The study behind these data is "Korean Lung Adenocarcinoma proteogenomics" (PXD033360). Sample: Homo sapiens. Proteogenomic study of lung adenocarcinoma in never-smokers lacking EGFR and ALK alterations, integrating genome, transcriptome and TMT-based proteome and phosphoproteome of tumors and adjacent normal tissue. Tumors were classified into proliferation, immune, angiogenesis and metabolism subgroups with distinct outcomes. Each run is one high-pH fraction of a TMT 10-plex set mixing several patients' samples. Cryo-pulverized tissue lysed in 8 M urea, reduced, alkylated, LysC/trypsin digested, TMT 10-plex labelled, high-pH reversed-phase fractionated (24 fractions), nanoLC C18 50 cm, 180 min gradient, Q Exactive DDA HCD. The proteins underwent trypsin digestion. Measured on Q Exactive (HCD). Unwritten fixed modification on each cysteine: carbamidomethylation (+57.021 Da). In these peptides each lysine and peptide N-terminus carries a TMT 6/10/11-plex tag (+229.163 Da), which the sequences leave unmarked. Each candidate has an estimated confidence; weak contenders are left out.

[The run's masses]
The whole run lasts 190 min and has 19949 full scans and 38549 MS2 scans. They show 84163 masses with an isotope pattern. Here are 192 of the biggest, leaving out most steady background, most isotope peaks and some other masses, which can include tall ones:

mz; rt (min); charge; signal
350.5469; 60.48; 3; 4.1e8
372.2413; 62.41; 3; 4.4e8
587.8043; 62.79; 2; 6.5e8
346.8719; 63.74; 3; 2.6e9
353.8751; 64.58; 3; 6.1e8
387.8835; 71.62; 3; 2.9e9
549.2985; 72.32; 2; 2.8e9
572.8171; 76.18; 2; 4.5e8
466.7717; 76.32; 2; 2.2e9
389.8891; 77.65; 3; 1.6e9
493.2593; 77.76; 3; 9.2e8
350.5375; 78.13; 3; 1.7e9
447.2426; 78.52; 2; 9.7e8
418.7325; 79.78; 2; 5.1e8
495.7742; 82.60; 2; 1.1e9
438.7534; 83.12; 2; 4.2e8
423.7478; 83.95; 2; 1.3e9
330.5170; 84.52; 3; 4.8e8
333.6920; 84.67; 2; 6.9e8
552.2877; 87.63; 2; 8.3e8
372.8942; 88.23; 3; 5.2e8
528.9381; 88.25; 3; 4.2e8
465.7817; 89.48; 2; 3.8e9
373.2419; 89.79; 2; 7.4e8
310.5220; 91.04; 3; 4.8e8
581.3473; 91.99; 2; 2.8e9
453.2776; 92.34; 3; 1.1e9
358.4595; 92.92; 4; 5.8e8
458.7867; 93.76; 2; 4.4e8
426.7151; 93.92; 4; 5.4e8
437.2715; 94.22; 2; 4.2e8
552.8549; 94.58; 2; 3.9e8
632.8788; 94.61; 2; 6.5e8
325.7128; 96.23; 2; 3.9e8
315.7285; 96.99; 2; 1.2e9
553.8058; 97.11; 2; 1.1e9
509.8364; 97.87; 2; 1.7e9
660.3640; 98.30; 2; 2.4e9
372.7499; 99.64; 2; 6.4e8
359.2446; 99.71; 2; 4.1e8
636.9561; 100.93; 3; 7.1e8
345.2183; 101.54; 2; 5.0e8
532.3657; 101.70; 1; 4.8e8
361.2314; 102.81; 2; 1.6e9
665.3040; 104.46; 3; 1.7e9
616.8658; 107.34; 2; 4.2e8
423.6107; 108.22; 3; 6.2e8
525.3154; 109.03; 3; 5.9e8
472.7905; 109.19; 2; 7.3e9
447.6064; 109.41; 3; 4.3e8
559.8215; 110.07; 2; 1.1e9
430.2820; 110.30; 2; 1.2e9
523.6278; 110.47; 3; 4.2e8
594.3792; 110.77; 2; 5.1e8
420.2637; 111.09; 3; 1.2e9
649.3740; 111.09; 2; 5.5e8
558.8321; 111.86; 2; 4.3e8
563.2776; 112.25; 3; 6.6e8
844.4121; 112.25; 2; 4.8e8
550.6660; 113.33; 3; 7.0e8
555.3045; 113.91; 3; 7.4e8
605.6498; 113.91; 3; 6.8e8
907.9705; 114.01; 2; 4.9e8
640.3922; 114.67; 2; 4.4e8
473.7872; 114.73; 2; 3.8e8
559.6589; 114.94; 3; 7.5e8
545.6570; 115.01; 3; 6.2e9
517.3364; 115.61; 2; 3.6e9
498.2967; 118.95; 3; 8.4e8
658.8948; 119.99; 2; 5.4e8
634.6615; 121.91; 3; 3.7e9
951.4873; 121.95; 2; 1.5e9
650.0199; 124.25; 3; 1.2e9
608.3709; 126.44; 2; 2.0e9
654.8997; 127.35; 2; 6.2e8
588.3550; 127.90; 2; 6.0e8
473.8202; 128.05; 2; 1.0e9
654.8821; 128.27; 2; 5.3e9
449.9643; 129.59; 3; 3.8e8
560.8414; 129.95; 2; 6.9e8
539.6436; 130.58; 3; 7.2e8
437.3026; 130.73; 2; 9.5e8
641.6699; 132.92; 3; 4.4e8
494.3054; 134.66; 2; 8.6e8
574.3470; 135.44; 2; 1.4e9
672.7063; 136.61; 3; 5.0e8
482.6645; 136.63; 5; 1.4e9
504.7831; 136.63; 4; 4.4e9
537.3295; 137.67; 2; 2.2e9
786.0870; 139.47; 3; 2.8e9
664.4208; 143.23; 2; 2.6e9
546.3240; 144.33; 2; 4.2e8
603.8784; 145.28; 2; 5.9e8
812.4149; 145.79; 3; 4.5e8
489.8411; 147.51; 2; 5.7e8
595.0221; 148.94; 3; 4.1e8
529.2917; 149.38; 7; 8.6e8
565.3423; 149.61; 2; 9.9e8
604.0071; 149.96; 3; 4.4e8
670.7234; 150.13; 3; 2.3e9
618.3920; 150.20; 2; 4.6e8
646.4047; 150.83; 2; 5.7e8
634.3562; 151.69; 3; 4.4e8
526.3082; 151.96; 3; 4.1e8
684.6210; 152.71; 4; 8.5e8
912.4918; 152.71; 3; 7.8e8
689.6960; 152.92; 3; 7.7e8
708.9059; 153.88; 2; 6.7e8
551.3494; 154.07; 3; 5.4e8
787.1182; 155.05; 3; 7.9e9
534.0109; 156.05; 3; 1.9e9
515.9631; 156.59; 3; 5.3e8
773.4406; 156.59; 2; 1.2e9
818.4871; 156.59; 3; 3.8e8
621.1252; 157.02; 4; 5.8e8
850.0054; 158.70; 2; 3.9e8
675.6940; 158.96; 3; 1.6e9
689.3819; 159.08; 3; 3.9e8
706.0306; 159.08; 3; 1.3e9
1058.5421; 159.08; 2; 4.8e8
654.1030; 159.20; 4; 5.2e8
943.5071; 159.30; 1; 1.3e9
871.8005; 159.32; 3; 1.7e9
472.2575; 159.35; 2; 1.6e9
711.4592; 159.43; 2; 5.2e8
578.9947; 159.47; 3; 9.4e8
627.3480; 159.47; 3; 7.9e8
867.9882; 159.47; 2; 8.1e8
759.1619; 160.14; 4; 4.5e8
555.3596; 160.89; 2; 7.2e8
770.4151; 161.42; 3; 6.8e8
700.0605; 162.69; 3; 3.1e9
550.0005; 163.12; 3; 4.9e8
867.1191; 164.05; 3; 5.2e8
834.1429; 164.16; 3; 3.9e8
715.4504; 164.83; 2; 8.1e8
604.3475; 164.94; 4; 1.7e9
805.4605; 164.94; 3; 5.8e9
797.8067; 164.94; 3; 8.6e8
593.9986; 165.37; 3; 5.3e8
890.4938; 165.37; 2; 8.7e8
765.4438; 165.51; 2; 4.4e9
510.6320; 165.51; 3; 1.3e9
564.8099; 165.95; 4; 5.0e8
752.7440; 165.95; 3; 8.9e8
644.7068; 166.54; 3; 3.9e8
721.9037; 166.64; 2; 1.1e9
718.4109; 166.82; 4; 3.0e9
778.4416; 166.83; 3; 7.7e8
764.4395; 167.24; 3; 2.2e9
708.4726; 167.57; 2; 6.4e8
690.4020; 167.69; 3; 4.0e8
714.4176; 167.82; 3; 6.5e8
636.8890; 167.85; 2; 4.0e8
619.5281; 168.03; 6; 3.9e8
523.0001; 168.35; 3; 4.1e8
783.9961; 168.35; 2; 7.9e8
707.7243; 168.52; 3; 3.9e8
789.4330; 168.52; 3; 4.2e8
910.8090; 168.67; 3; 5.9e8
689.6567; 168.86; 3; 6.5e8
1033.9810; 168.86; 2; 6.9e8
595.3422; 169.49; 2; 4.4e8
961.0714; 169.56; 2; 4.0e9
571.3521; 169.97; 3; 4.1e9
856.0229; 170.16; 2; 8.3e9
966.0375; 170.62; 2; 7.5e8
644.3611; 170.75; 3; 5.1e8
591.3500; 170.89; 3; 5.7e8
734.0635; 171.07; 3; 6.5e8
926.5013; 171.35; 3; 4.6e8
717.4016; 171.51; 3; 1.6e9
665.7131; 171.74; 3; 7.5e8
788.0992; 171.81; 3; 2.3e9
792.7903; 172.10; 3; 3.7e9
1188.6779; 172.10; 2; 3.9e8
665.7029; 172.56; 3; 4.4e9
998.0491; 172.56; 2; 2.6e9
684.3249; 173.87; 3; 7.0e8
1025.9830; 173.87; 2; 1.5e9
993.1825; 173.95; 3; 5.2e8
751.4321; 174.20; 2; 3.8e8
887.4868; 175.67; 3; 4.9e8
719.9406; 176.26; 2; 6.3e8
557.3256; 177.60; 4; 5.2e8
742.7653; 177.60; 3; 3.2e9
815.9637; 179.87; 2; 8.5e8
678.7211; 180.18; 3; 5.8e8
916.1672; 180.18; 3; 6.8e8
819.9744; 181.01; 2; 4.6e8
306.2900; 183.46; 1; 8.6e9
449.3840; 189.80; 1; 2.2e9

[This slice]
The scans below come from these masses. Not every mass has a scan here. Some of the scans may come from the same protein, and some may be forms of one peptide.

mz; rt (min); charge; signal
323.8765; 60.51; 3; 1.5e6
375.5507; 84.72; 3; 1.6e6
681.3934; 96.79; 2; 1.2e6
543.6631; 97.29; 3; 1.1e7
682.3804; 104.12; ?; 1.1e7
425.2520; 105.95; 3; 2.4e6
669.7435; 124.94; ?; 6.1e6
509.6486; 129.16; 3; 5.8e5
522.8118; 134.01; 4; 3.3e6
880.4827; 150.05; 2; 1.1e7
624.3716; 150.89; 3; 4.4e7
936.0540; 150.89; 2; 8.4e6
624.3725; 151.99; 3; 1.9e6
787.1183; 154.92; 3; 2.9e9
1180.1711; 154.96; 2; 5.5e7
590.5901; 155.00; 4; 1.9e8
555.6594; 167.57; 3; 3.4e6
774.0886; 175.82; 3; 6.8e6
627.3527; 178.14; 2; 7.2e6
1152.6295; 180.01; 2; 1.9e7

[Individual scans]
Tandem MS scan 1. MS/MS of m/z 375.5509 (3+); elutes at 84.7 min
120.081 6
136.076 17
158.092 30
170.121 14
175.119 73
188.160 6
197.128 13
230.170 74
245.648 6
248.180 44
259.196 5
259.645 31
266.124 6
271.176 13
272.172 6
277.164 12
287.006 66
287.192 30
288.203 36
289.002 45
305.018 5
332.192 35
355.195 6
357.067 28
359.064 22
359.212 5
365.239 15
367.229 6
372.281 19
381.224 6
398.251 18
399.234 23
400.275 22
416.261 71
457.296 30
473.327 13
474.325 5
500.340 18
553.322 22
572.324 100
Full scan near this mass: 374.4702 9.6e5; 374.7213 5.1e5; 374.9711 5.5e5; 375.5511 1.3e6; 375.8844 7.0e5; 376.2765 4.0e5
Best hit: GLGDHQLR
How sure: very high, 99%
Other candidates: -
Protein: Protein phosphatase 1M (PPM1M, Q96MI6)
Fragment assignments: {"y1": 175.119, "y2": 288.203, "y3": 416.261, "y4": 553.322, "y4^2": 277.164, "b1": 287.192, "b2": 400.275, "b3": 457.296, "b4": 572.324, "b5^2": 355.195, "y1-NH3": 158.092, "y2-NH3": 271.176, "y3-H2O": 398.251, "y3-NH3": 399.234, "a1": 259.196, "a2": 372.281, "internal HQ": 266.124, "intact tag": 230.170}

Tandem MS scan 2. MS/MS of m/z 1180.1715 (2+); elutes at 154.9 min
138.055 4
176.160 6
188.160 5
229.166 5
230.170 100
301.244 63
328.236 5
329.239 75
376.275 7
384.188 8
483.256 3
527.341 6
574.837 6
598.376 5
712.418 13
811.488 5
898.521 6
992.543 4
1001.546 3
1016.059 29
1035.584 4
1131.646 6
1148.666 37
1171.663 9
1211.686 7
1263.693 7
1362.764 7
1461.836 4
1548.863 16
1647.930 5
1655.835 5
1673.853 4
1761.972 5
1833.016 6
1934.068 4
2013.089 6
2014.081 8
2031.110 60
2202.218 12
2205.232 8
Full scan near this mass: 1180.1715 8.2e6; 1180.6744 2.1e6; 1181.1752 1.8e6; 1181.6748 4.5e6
Best hit: VPTANVSVVDLTCRLEK
How sure: very high, 99%
Other candidates: -
Protein: Glyceraldehyde-3-phosphate dehydrogenase (GAPDH, P04406)
Fragment assignments: {"y1": 376.275, "y6": 1035.584, "y7": 1148.666, "y8": 1263.693, "y9": 1362.764, "y10": 1461.836, "y11": 1548.863, "y12": 1647.930, "y13": 1761.972, "y14": 1833.016, "y15": 1934.068, "y16": 2031.110, "y16^2": 1016.059, "b1": 329.239, "b3": 527.341, "b4": 598.376, "b5": 712.418, "b6": 811.488, "b7": 898.521, "b10": 1211.686, "b16^2": 992.543, "y7-NH3": 1131.646, "y16-H2O": 2013.089, "y16-NH3": 2014.081, "a1": 301.244, "parent-NH3^2": 1171.663, "internal PTAN": 384.188, "internal PTANV": 483.256, "intact tag": 230.170}

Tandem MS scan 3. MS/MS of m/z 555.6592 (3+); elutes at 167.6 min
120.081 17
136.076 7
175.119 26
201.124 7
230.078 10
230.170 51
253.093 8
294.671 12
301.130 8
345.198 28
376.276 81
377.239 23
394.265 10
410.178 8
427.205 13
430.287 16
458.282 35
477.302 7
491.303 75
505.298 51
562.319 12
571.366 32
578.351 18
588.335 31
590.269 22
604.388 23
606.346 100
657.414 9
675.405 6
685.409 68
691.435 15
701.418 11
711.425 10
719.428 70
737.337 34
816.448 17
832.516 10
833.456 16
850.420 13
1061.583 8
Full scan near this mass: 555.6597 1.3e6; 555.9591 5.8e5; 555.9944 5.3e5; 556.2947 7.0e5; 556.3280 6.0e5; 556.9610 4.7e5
Best hit: FQTLINDLDK
How sure: very high, 99%
Other candidates: -
Protein: Disheveled-associated activator of morphogenesis 1 (DAAM1, Q9Y4D1)
Fragment assignments: {"y1": 376.276, "y2": 491.303, "y3": 604.388, "y5": 833.456, "b1": 377.239, "b2": 505.298, "b3": 606.346, "b4": 719.428, "b5": 832.516, "b7": 1061.583, "b3-H2O": 588.335, "b4-H2O": 701.418, "a2": 477.302, "a3": 578.351, "a4": 691.435, "internal ND": 230.078, "imm(F)": 120.081, "intact tag": 230.170}
Apparently also in the isolation window: DIINMLFYHDR/3 at m/z 555.96, with y1 175.119, y3 427.205, b2 458.282, b3 571.366, y4 590.269, b4 685.409, y5 737.337, b5 816.448, y6 850.420

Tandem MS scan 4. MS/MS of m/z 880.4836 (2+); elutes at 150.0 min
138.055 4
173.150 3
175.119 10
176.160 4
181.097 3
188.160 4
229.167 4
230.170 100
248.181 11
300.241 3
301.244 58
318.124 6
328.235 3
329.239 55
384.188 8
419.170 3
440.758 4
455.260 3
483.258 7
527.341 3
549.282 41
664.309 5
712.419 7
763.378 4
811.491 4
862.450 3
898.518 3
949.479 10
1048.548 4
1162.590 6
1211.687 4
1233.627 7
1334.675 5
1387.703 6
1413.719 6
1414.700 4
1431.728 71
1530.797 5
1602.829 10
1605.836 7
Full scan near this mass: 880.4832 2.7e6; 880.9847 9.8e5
Against scan 2, this peptide measures about 599.38 Da lighter. Recurring here: that scan's b1, b3, b5, b6, b7 and b10. Shifted by that mass: that scan's y7 to 549.282 (y4 here), y8 to 664.309 (y5 here), y9 to 763.378 (y6 here), y10 to 862.450 (y7 here), y11 to 949.479 (y8 here).
Best hit: VPTANVSVVDLTCR
How sure: very high, 99%
Other candidates: -
Protein: Glyceraldehyde-3-phosphate dehydrogenase (GAPDH, P04406)
Fragment assignments: {"y1": 175.119, "y4": 549.282, "y5": 664.309, "y6": 763.378, "y7": 862.450, "y8": 949.479, "y9": 1048.548, "y10": 1162.590, "y11": 1233.627, "y12": 1334.675, "y13": 1431.728, "b1": 329.239, "b3": 527.341, "b5": 712.419, "b6": 811.491, "b7": 898.518, "b10": 1211.687, "y2-NH3": 318.124, "y3-NH3": 419.170, "y13-H2O": 1413.719, "y13-NH3": 1414.700, "a1": 301.244, "internal PTAN": 384.188, "internal PTANV": 483.258, "intact tag": 230.170}

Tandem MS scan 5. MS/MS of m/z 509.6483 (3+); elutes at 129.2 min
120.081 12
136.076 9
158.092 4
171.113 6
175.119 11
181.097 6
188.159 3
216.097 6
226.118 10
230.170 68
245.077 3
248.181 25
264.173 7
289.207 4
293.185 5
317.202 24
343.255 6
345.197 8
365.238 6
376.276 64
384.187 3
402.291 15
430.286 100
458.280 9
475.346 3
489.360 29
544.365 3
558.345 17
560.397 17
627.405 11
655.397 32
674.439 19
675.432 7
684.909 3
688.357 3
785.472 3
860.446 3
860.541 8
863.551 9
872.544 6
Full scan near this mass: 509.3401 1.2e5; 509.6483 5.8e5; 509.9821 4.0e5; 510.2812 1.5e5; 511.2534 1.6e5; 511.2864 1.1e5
Best hit: SIPQPTNALK
How sure: very high, 99%
Other candidates: -
Protein: Disheveled-associated activator of morphogenesis 1 (DAAM1, Q9Y4D1)
Fragment assignments: {"y1": 376.276, "y2": 489.360, "y3": 560.397, "y4": 674.439, "y6": 872.544, "b1": 317.202, "b2": 430.286, "b4": 655.397, "a1": 289.207, "a2": 402.291, "a4": 627.405, "internal TN": 216.097, "internal PQ": 226.118, "internal PTNA": 384.187, "intact tag": 230.170}

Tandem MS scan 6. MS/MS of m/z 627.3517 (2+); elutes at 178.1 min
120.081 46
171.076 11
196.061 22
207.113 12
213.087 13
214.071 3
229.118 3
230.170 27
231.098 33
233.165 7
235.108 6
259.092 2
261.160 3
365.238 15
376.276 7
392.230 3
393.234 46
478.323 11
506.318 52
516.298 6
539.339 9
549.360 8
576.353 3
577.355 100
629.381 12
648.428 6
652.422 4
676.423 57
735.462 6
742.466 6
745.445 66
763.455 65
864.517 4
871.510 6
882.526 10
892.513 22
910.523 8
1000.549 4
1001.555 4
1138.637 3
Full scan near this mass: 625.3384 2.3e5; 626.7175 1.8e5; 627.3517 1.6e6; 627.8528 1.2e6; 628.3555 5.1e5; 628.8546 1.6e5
Best hit: YIAVSFIDP
How sure: very high, 99%
Other candidates: -
Protein: Procollagen-lysine,2-oxoglutarate 5-dioxygenase 2 (PLOD2, O00469)
Fragment assignments: {"y2": 231.098, "b1": 393.234, "b2": 506.318, "b3": 577.355, "b4": 676.423, "b5": 763.455, "b6": 910.523, "b8": 1138.637, "y2-H2O": 213.087, "b5-H2O": 745.445, "b6-H2O": 892.513, "a1": 365.238, "a2": 478.323, "a3": 549.360, "a4": 648.428, "a5": 735.462, "a6": 882.526, "internal SF-CO": 207.113, "internal ID": 229.118, "internal FI-CO": 233.165, "internal SF": 235.108, "internal FI": 261.160, "imm(F)": 120.081, "intact tag": 230.170}
Apparently also in the isolation window: SQALIEELLLYK/3 at m/z 626.72, with y1 376.276, b3 516.298, y2 539.339, b4 629.381, y3 652.422, b5 742.466, b6 871.510, b7 1000.549

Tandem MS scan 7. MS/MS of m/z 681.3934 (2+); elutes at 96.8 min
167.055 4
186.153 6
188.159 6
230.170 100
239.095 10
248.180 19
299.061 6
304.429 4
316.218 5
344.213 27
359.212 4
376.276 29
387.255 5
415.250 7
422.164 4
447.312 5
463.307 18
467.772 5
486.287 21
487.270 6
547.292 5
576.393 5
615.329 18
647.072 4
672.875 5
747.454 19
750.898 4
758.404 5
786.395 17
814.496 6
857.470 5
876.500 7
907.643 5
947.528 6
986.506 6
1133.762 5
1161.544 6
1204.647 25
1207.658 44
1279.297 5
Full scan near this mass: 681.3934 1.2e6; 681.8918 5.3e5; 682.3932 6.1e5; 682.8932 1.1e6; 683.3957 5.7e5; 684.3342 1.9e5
Best hit: NAAEGNLSK
How sure: very high, 99%
Other candidates: -
Protein: Pentatricopeptide repeat-containing protein 2, mitochondrial (PTCD2, Q8WV60)
Fragment assignments: {"y1": 376.276, "y2": 463.307, "y3": 576.393, "y5": 747.454, "y6": 876.500, "y7": 947.528, "b1": 344.213, "b2": 415.250, "b3": 486.287, "b4": 615.329, "b6": 786.395, "b8": 986.506, "a1": 316.218, "a2": 387.255, "a6": 758.404, "parent-NH3^2": 672.875, "intact tag": 230.170}

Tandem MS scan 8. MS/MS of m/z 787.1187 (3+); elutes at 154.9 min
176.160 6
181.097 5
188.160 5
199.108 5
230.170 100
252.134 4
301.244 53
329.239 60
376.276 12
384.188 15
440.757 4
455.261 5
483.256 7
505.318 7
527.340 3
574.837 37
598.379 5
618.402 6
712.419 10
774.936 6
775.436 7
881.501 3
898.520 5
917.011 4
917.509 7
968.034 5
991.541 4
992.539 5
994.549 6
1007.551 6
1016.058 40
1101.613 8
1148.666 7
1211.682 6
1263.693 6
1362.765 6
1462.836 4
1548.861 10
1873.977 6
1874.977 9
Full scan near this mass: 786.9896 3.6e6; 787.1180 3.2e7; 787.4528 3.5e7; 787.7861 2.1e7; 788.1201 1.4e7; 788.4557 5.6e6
The same neutral mass as scan 2, in a different charge state and at about the same time. The peaks in common include that scan's b10, b16^2, y1, y7, y8, y9, y11 and y16^2.
Best hit: VPTANVSVVDLTCRLEK
How sure: very high, 99%
Other candidates: -
Protein: Glyceraldehyde-3-phosphate dehydrogenase (GAPDH, P04406)
Fragment assignments: {"y1": 376.276, "y2": 505.318, "y3": 618.402, "y7": 1148.666, "y7^2": 574.837, "y8": 1263.693, "y9": 1362.765, "y11": 1548.861, "y11^2": 774.936, "y14^2": 917.011, "y16^2": 1016.058, "b1": 329.239, "b3": 527.340, "b4": 598.379, "b5": 712.419, "b7": 898.520, "b10": 1211.682, "b16^2": 992.539, "y5-NH3": 917.509, "y16-NH3^2": 1007.551, "a1": 301.244, "internal PT-H2O": 181.097, "internal PT": 199.108, "internal PTAN": 384.188, "internal PTANV": 483.256, "intact tag": 230.170, "y11^2+i": 775.436}

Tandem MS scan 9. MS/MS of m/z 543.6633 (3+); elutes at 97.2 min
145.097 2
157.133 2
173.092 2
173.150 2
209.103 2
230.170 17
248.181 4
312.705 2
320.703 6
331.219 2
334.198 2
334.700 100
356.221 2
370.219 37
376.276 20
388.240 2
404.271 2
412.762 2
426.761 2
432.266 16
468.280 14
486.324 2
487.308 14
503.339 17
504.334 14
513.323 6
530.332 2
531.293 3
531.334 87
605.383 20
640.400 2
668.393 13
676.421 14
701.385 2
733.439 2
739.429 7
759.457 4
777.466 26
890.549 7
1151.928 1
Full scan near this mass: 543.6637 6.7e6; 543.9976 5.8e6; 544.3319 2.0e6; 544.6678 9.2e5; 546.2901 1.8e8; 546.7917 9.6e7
Best hit: TTVHAITATQK
How sure: very high, 99%
Other candidates: -
Protein: Glyceraldehyde-3-phosphate dehydrogenase (GAPDH, P04406)
Fragment assignments: {"y1": 376.276, "y2": 504.334, "y3": 605.383, "y4": 676.421, "y5": 777.466, "y6": 890.549, "b1": 331.219, "b2": 432.266, "b3": 531.334, "b4": 668.393, "b4^2": 334.700, "b5": 739.429, "b5^2": 370.219, "b6^2": 426.761, "y2-H2O": 486.324, "y2-NH3": 487.308, "y5-H2O": 759.457, "b3-H2O": 513.323, "b7-H2O^2": 468.280, "a2": 404.271, "a3": 503.339, "a4": 640.400, "internal TA-CO": 145.097, "internal TA": 173.092, "internal HA": 209.103, "intact tag": 230.170}

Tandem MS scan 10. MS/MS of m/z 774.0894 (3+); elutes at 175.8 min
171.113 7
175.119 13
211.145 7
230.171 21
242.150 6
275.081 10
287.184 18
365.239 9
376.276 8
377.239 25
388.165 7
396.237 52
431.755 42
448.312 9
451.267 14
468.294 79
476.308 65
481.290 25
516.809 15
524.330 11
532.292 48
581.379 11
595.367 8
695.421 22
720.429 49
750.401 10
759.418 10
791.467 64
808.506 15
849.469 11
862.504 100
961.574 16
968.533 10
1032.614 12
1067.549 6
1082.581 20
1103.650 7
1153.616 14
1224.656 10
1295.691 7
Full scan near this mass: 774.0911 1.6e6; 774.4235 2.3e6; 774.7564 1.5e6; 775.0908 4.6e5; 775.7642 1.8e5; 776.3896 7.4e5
Best hit: FVPFAAVAAANCINIPLM[+15.9949]R
How sure: very high, 99%
Other candidates: -
Protein: Sideroflexin-1 (SFXN1, Q9H9B4) (or a close relative)
Fragment assignments: {"y1": 175.119, "y4": 532.292, "y6": 759.418, "b1": 377.239, "b2": 476.308, "b4": 720.429, "b5": 791.467, "b6": 862.504, "b7": 961.574, "b8": 1032.614, "b9": 1103.650, "y4-CH4SO": 468.294, "y5-CH4SO": 581.379, "y6-CH4SO": 695.421, "y7-CH4SO": 808.506, "y8-CH4SO": 968.533, "y9-CH4SO": 1082.581, "y10-CH4SO": 1153.616, "y11-CH4SO": 1224.656, "y12-CH4SO": 1295.691, "a2": 448.312, "internal AV": 171.113, "internal IP": 211.145, "internal AAV": 242.150, "internal NC": 275.081, "internal NCI": 388.165, "intact tag": 230.171}

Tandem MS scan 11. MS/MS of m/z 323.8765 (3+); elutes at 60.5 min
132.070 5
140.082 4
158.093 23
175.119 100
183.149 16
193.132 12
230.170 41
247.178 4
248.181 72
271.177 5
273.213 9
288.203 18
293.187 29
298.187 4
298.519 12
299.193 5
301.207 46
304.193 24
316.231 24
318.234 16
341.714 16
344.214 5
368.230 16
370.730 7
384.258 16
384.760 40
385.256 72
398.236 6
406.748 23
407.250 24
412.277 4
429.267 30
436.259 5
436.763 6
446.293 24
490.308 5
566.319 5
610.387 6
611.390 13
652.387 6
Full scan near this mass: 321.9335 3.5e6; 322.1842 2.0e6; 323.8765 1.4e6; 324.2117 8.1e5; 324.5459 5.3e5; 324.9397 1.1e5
Best hit: unknown

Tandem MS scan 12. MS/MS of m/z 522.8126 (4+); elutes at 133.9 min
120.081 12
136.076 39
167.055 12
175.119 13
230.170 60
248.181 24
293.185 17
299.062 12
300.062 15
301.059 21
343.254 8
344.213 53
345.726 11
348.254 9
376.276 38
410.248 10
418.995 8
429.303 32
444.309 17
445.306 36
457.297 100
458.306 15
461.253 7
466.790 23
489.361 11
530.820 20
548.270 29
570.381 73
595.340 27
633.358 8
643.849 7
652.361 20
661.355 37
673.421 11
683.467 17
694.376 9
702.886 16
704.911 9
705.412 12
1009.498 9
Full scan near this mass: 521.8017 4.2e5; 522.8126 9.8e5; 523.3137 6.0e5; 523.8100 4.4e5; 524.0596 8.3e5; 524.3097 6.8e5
Best hit: NILLTNEQLESARK as its M+1 isotope
How sure: very high, 99%
Other candidates: -
Protein: Sideroflexin-1 (SFXN1, Q9H9B4)
Fragment assignments: {"y1": 376.276, "y4^2": 345.726, "y5^2": 410.248, "y6^2": 466.790, "y7^2": 530.820, "y8^2": 595.340, "y9^2": 652.361, "y10^2": 702.886, "b1": 344.213, "b2": 457.297, "b3": 570.381, "b4": 683.467, "y4-NH3": 673.421, "y9-NH3^2": 643.849, "y10-NH3^2": 694.376, "a2": 429.303, "intact tag": 230.170}

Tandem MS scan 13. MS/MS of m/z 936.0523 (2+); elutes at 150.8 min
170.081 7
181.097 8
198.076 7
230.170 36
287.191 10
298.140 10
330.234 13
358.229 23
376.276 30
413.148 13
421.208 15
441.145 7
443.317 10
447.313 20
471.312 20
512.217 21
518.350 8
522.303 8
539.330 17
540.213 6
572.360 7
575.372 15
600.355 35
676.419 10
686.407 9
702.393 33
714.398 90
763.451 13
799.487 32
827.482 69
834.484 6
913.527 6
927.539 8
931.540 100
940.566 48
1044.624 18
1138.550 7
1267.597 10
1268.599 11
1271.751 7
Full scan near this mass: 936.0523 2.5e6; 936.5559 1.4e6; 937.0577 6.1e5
Best hit: GALQ[+0.9840]NIIPASTGAAK
How sure: very high, 99%
Other candidates: -
Protein: Glyceraldehyde-3-phosphate dehydrogenase (GAPDH, P04406)
Fragment assignments: {"y1": 376.276, "y2": 447.313, "y3": 518.350, "y4": 575.372, "y5": 676.419, "y6": 763.451, "y7": 834.484, "y8": 931.540, "y9": 1044.624, "y11": 1271.751, "b1": 287.191, "b2": 358.229, "b3": 471.312, "b4": 600.355, "b5": 714.398, "b6": 827.482, "b7": 940.566, "y8-H2O": 913.527, "a2": 330.234, "a3": 443.317, "a4": 572.360, "a5": 686.407, "a6": 799.487, "parent-NH3^2": 927.539, "intact tag": 230.170}

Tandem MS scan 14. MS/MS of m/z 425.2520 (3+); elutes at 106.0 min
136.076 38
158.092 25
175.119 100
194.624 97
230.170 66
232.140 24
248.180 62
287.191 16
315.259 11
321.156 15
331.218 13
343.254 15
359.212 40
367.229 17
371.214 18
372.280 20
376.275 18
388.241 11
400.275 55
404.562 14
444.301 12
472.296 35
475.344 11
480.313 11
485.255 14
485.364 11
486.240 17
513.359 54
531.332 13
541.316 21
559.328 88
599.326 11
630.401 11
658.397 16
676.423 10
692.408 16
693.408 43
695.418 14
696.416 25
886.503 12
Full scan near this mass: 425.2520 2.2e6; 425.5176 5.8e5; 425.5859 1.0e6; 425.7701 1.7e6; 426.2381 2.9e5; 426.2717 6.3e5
Best hit: ELSVIDGRR
How sure: very high, 99%
Other candidates: -
Protein: Disheveled-associated activator of morphogenesis 1 (DAAM1, Q9Y4D1) (or a close relative)
Fragment assignments: {"y1": 175.119, "y2": 331.218, "y3": 388.241, "y3^2": 194.624, "b1": 359.212, "b2": 472.296, "b3": 559.328, "b4": 658.397, "b6": 886.503, "y1-NH3": 158.092, "y3-NH3": 371.214, "y4-H2O": 485.255, "y4-NH3": 486.240, "y5-NH3": 599.326, "b3-H2O": 541.316, "a2": 444.301, "a3": 531.332, "a4": 630.401, "intact tag": 230.170}

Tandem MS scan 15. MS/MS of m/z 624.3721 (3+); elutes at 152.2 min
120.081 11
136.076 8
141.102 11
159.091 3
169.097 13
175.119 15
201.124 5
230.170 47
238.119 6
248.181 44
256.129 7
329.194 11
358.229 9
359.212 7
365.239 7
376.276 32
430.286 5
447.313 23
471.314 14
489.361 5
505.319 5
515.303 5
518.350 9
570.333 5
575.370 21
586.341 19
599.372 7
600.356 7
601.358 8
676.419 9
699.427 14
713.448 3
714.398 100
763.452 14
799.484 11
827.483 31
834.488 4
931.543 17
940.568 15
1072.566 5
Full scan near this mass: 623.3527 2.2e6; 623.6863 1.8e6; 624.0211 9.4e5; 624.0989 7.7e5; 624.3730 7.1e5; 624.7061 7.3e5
The same neutral mass as scan 13, at another charge. A modification may sit on another residue here, which would move the fragments between the two sites. The peaks in common include that scan's y1, y2, y3, y4, y5, y6, y7 and y8.
Best hit: GALQN[+0.9840]IIPASTGAAK
How sure: moderate, 70%
Other candidates: GALQ[+0.9840]NIIPASTGAAK (very low, 25%)
The doubt is over which residue is modified.
Protein: Glyceraldehyde-3-phosphate dehydrogenase (GAPDH, P04406)
Fragment assignments for the first candidate: {"y1": 376.276, "y2": 447.313, "y3": 518.350, "y4": 575.370, "y5": 676.419, "y6": 763.452, "y7": 834.488, "y8": 931.543, "b2": 358.229, "b3": 471.314, "b4": 599.372, "b5": 714.398, "b6": 827.483, "b7": 940.568, "y2-NH3": 430.286, "a6": 799.484, "internal PA-CO": 141.102, "internal PA": 169.097, "internal PAS-H2O": 238.119, "internal PAS": 256.129, "intact tag": 230.170}

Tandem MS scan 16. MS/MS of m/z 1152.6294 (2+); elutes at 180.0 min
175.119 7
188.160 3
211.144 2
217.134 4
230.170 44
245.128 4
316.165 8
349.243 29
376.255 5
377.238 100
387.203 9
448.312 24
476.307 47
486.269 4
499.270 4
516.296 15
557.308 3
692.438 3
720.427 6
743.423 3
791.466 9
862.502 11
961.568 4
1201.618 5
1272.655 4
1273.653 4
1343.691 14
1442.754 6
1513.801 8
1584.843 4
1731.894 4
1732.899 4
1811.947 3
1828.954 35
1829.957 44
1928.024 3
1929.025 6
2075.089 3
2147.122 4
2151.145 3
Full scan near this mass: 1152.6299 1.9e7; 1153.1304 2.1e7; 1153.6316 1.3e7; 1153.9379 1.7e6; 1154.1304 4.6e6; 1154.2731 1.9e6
Against scan 10, this peptide measures about 16.00 Da lighter. Shared peaks include scan 10's b1, b2, b4, b5, b6, b7 and y1. Shifted by that mass: that scan's y4 to 516.296, y6 to 743.423.
Best hit: FVPFAAVAAANCINIPLMR
How sure: very high, 99%
Other candidates: -
Protein: Sideroflexin-1 (SFXN1, Q9H9B4) (or a close relative)
Fragment assignments: {"y1": 175.119, "y4": 516.296, "y6": 743.423, "y10": 1201.618, "y11": 1272.655, "y12": 1343.691, "y13": 1442.754, "y14": 1513.801, "y15": 1584.843, "y16": 1731.894, "y17": 1828.954, "y18": 1928.024, "b1": 377.238, "b2": 476.307, "b4": 720.427, "b5": 791.466, "b6": 862.502, "b7": 961.568, "y4-NH3": 499.270, "a1": 349.243, "a2": 448.312, "a4": 692.438, "internal IP": 211.144, "internal PF-CO": 217.134, "internal PF": 245.128, "internal PFA": 316.165, "internal PFAA": 387.203, "internal PFAAV": 486.269, "internal PFAAVA": 557.308, "intact tag": 230.170, "y11+i": 1273.653, "y16+i": 1732.899, "y17+i": 1829.957, "y18+i": 1929.025}

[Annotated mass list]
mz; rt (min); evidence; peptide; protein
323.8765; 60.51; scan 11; no label; -
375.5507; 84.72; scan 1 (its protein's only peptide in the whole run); GLGDHQLR; PPM1M (rests on one peptide)
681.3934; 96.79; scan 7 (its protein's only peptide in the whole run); NAAEGNLSK; PTCD2 (rests on one peptide)
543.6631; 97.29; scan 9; TTVHAITATQK; GAPDH
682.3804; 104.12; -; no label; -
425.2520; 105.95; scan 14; ELSVIDGRR; DAAM1 (or a close relative)
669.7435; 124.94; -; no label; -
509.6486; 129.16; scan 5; SIPQPTNALK; DAAM1
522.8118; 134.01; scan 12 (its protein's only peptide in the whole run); NILLTNEQLESARK as its M+1 isotope; SFXN1 (rests on one peptide)
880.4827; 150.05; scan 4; VPTANVSVVDLTCR; GAPDH
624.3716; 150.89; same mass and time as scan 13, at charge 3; GALQ[+0.9840]NIIPASTGAAK; GAPDH
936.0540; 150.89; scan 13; GALQ[+0.9840]NIIPASTGAAK; GAPDH
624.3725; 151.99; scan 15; GALQN[+0.9840]IIPASTGAAK (site uncertain); GAPDH
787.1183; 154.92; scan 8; VPTANVSVVDLTCRLEK; GAPDH
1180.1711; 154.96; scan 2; VPTANVSVVDLTCRLEK; GAPDH
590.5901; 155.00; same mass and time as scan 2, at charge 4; VPTANVSVVDLTCRLEK; GAPDH
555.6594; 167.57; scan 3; FQTLINDLDK; DAAM1
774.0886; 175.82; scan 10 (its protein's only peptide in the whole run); FVPFAAVAAANCINIPLM[+15.9949]R; SFXN1 (or a close relative) (rests on one peptide)
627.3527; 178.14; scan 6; YIAVSFIDP; PLOD2
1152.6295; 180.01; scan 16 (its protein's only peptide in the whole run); FVPFAAVAAANCINIPLMR; SFXN1 (or a close relative) (rests on one peptide)

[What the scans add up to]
- Scans 2, 4, 8, 9, 13 and 15: 4 peptides of Glyceraldehyde-3-phosphate dehydrogenase (GAPDH, P04406). These scans cover residues 176-186, 201-215 and 235-251 of its 335 residues.
- Scans 3, 5 and 14: 3 peptides of Disheveled-associated activator of morphogenesis 1 (DAAM1, Q9Y4D1). These scans cover residues 257-266, 602-611 and 684-692 of its 1078 residues. 1 of the peptides could also come from a close relative.
- Scans 10, 12 and 16: 2 peptides of Sideroflexin-1 (SFXN1, Q9H9B4). These scans cover residues 36-49 and 179-197 of its 322 residues. 1 of the peptides could also come from a close relative.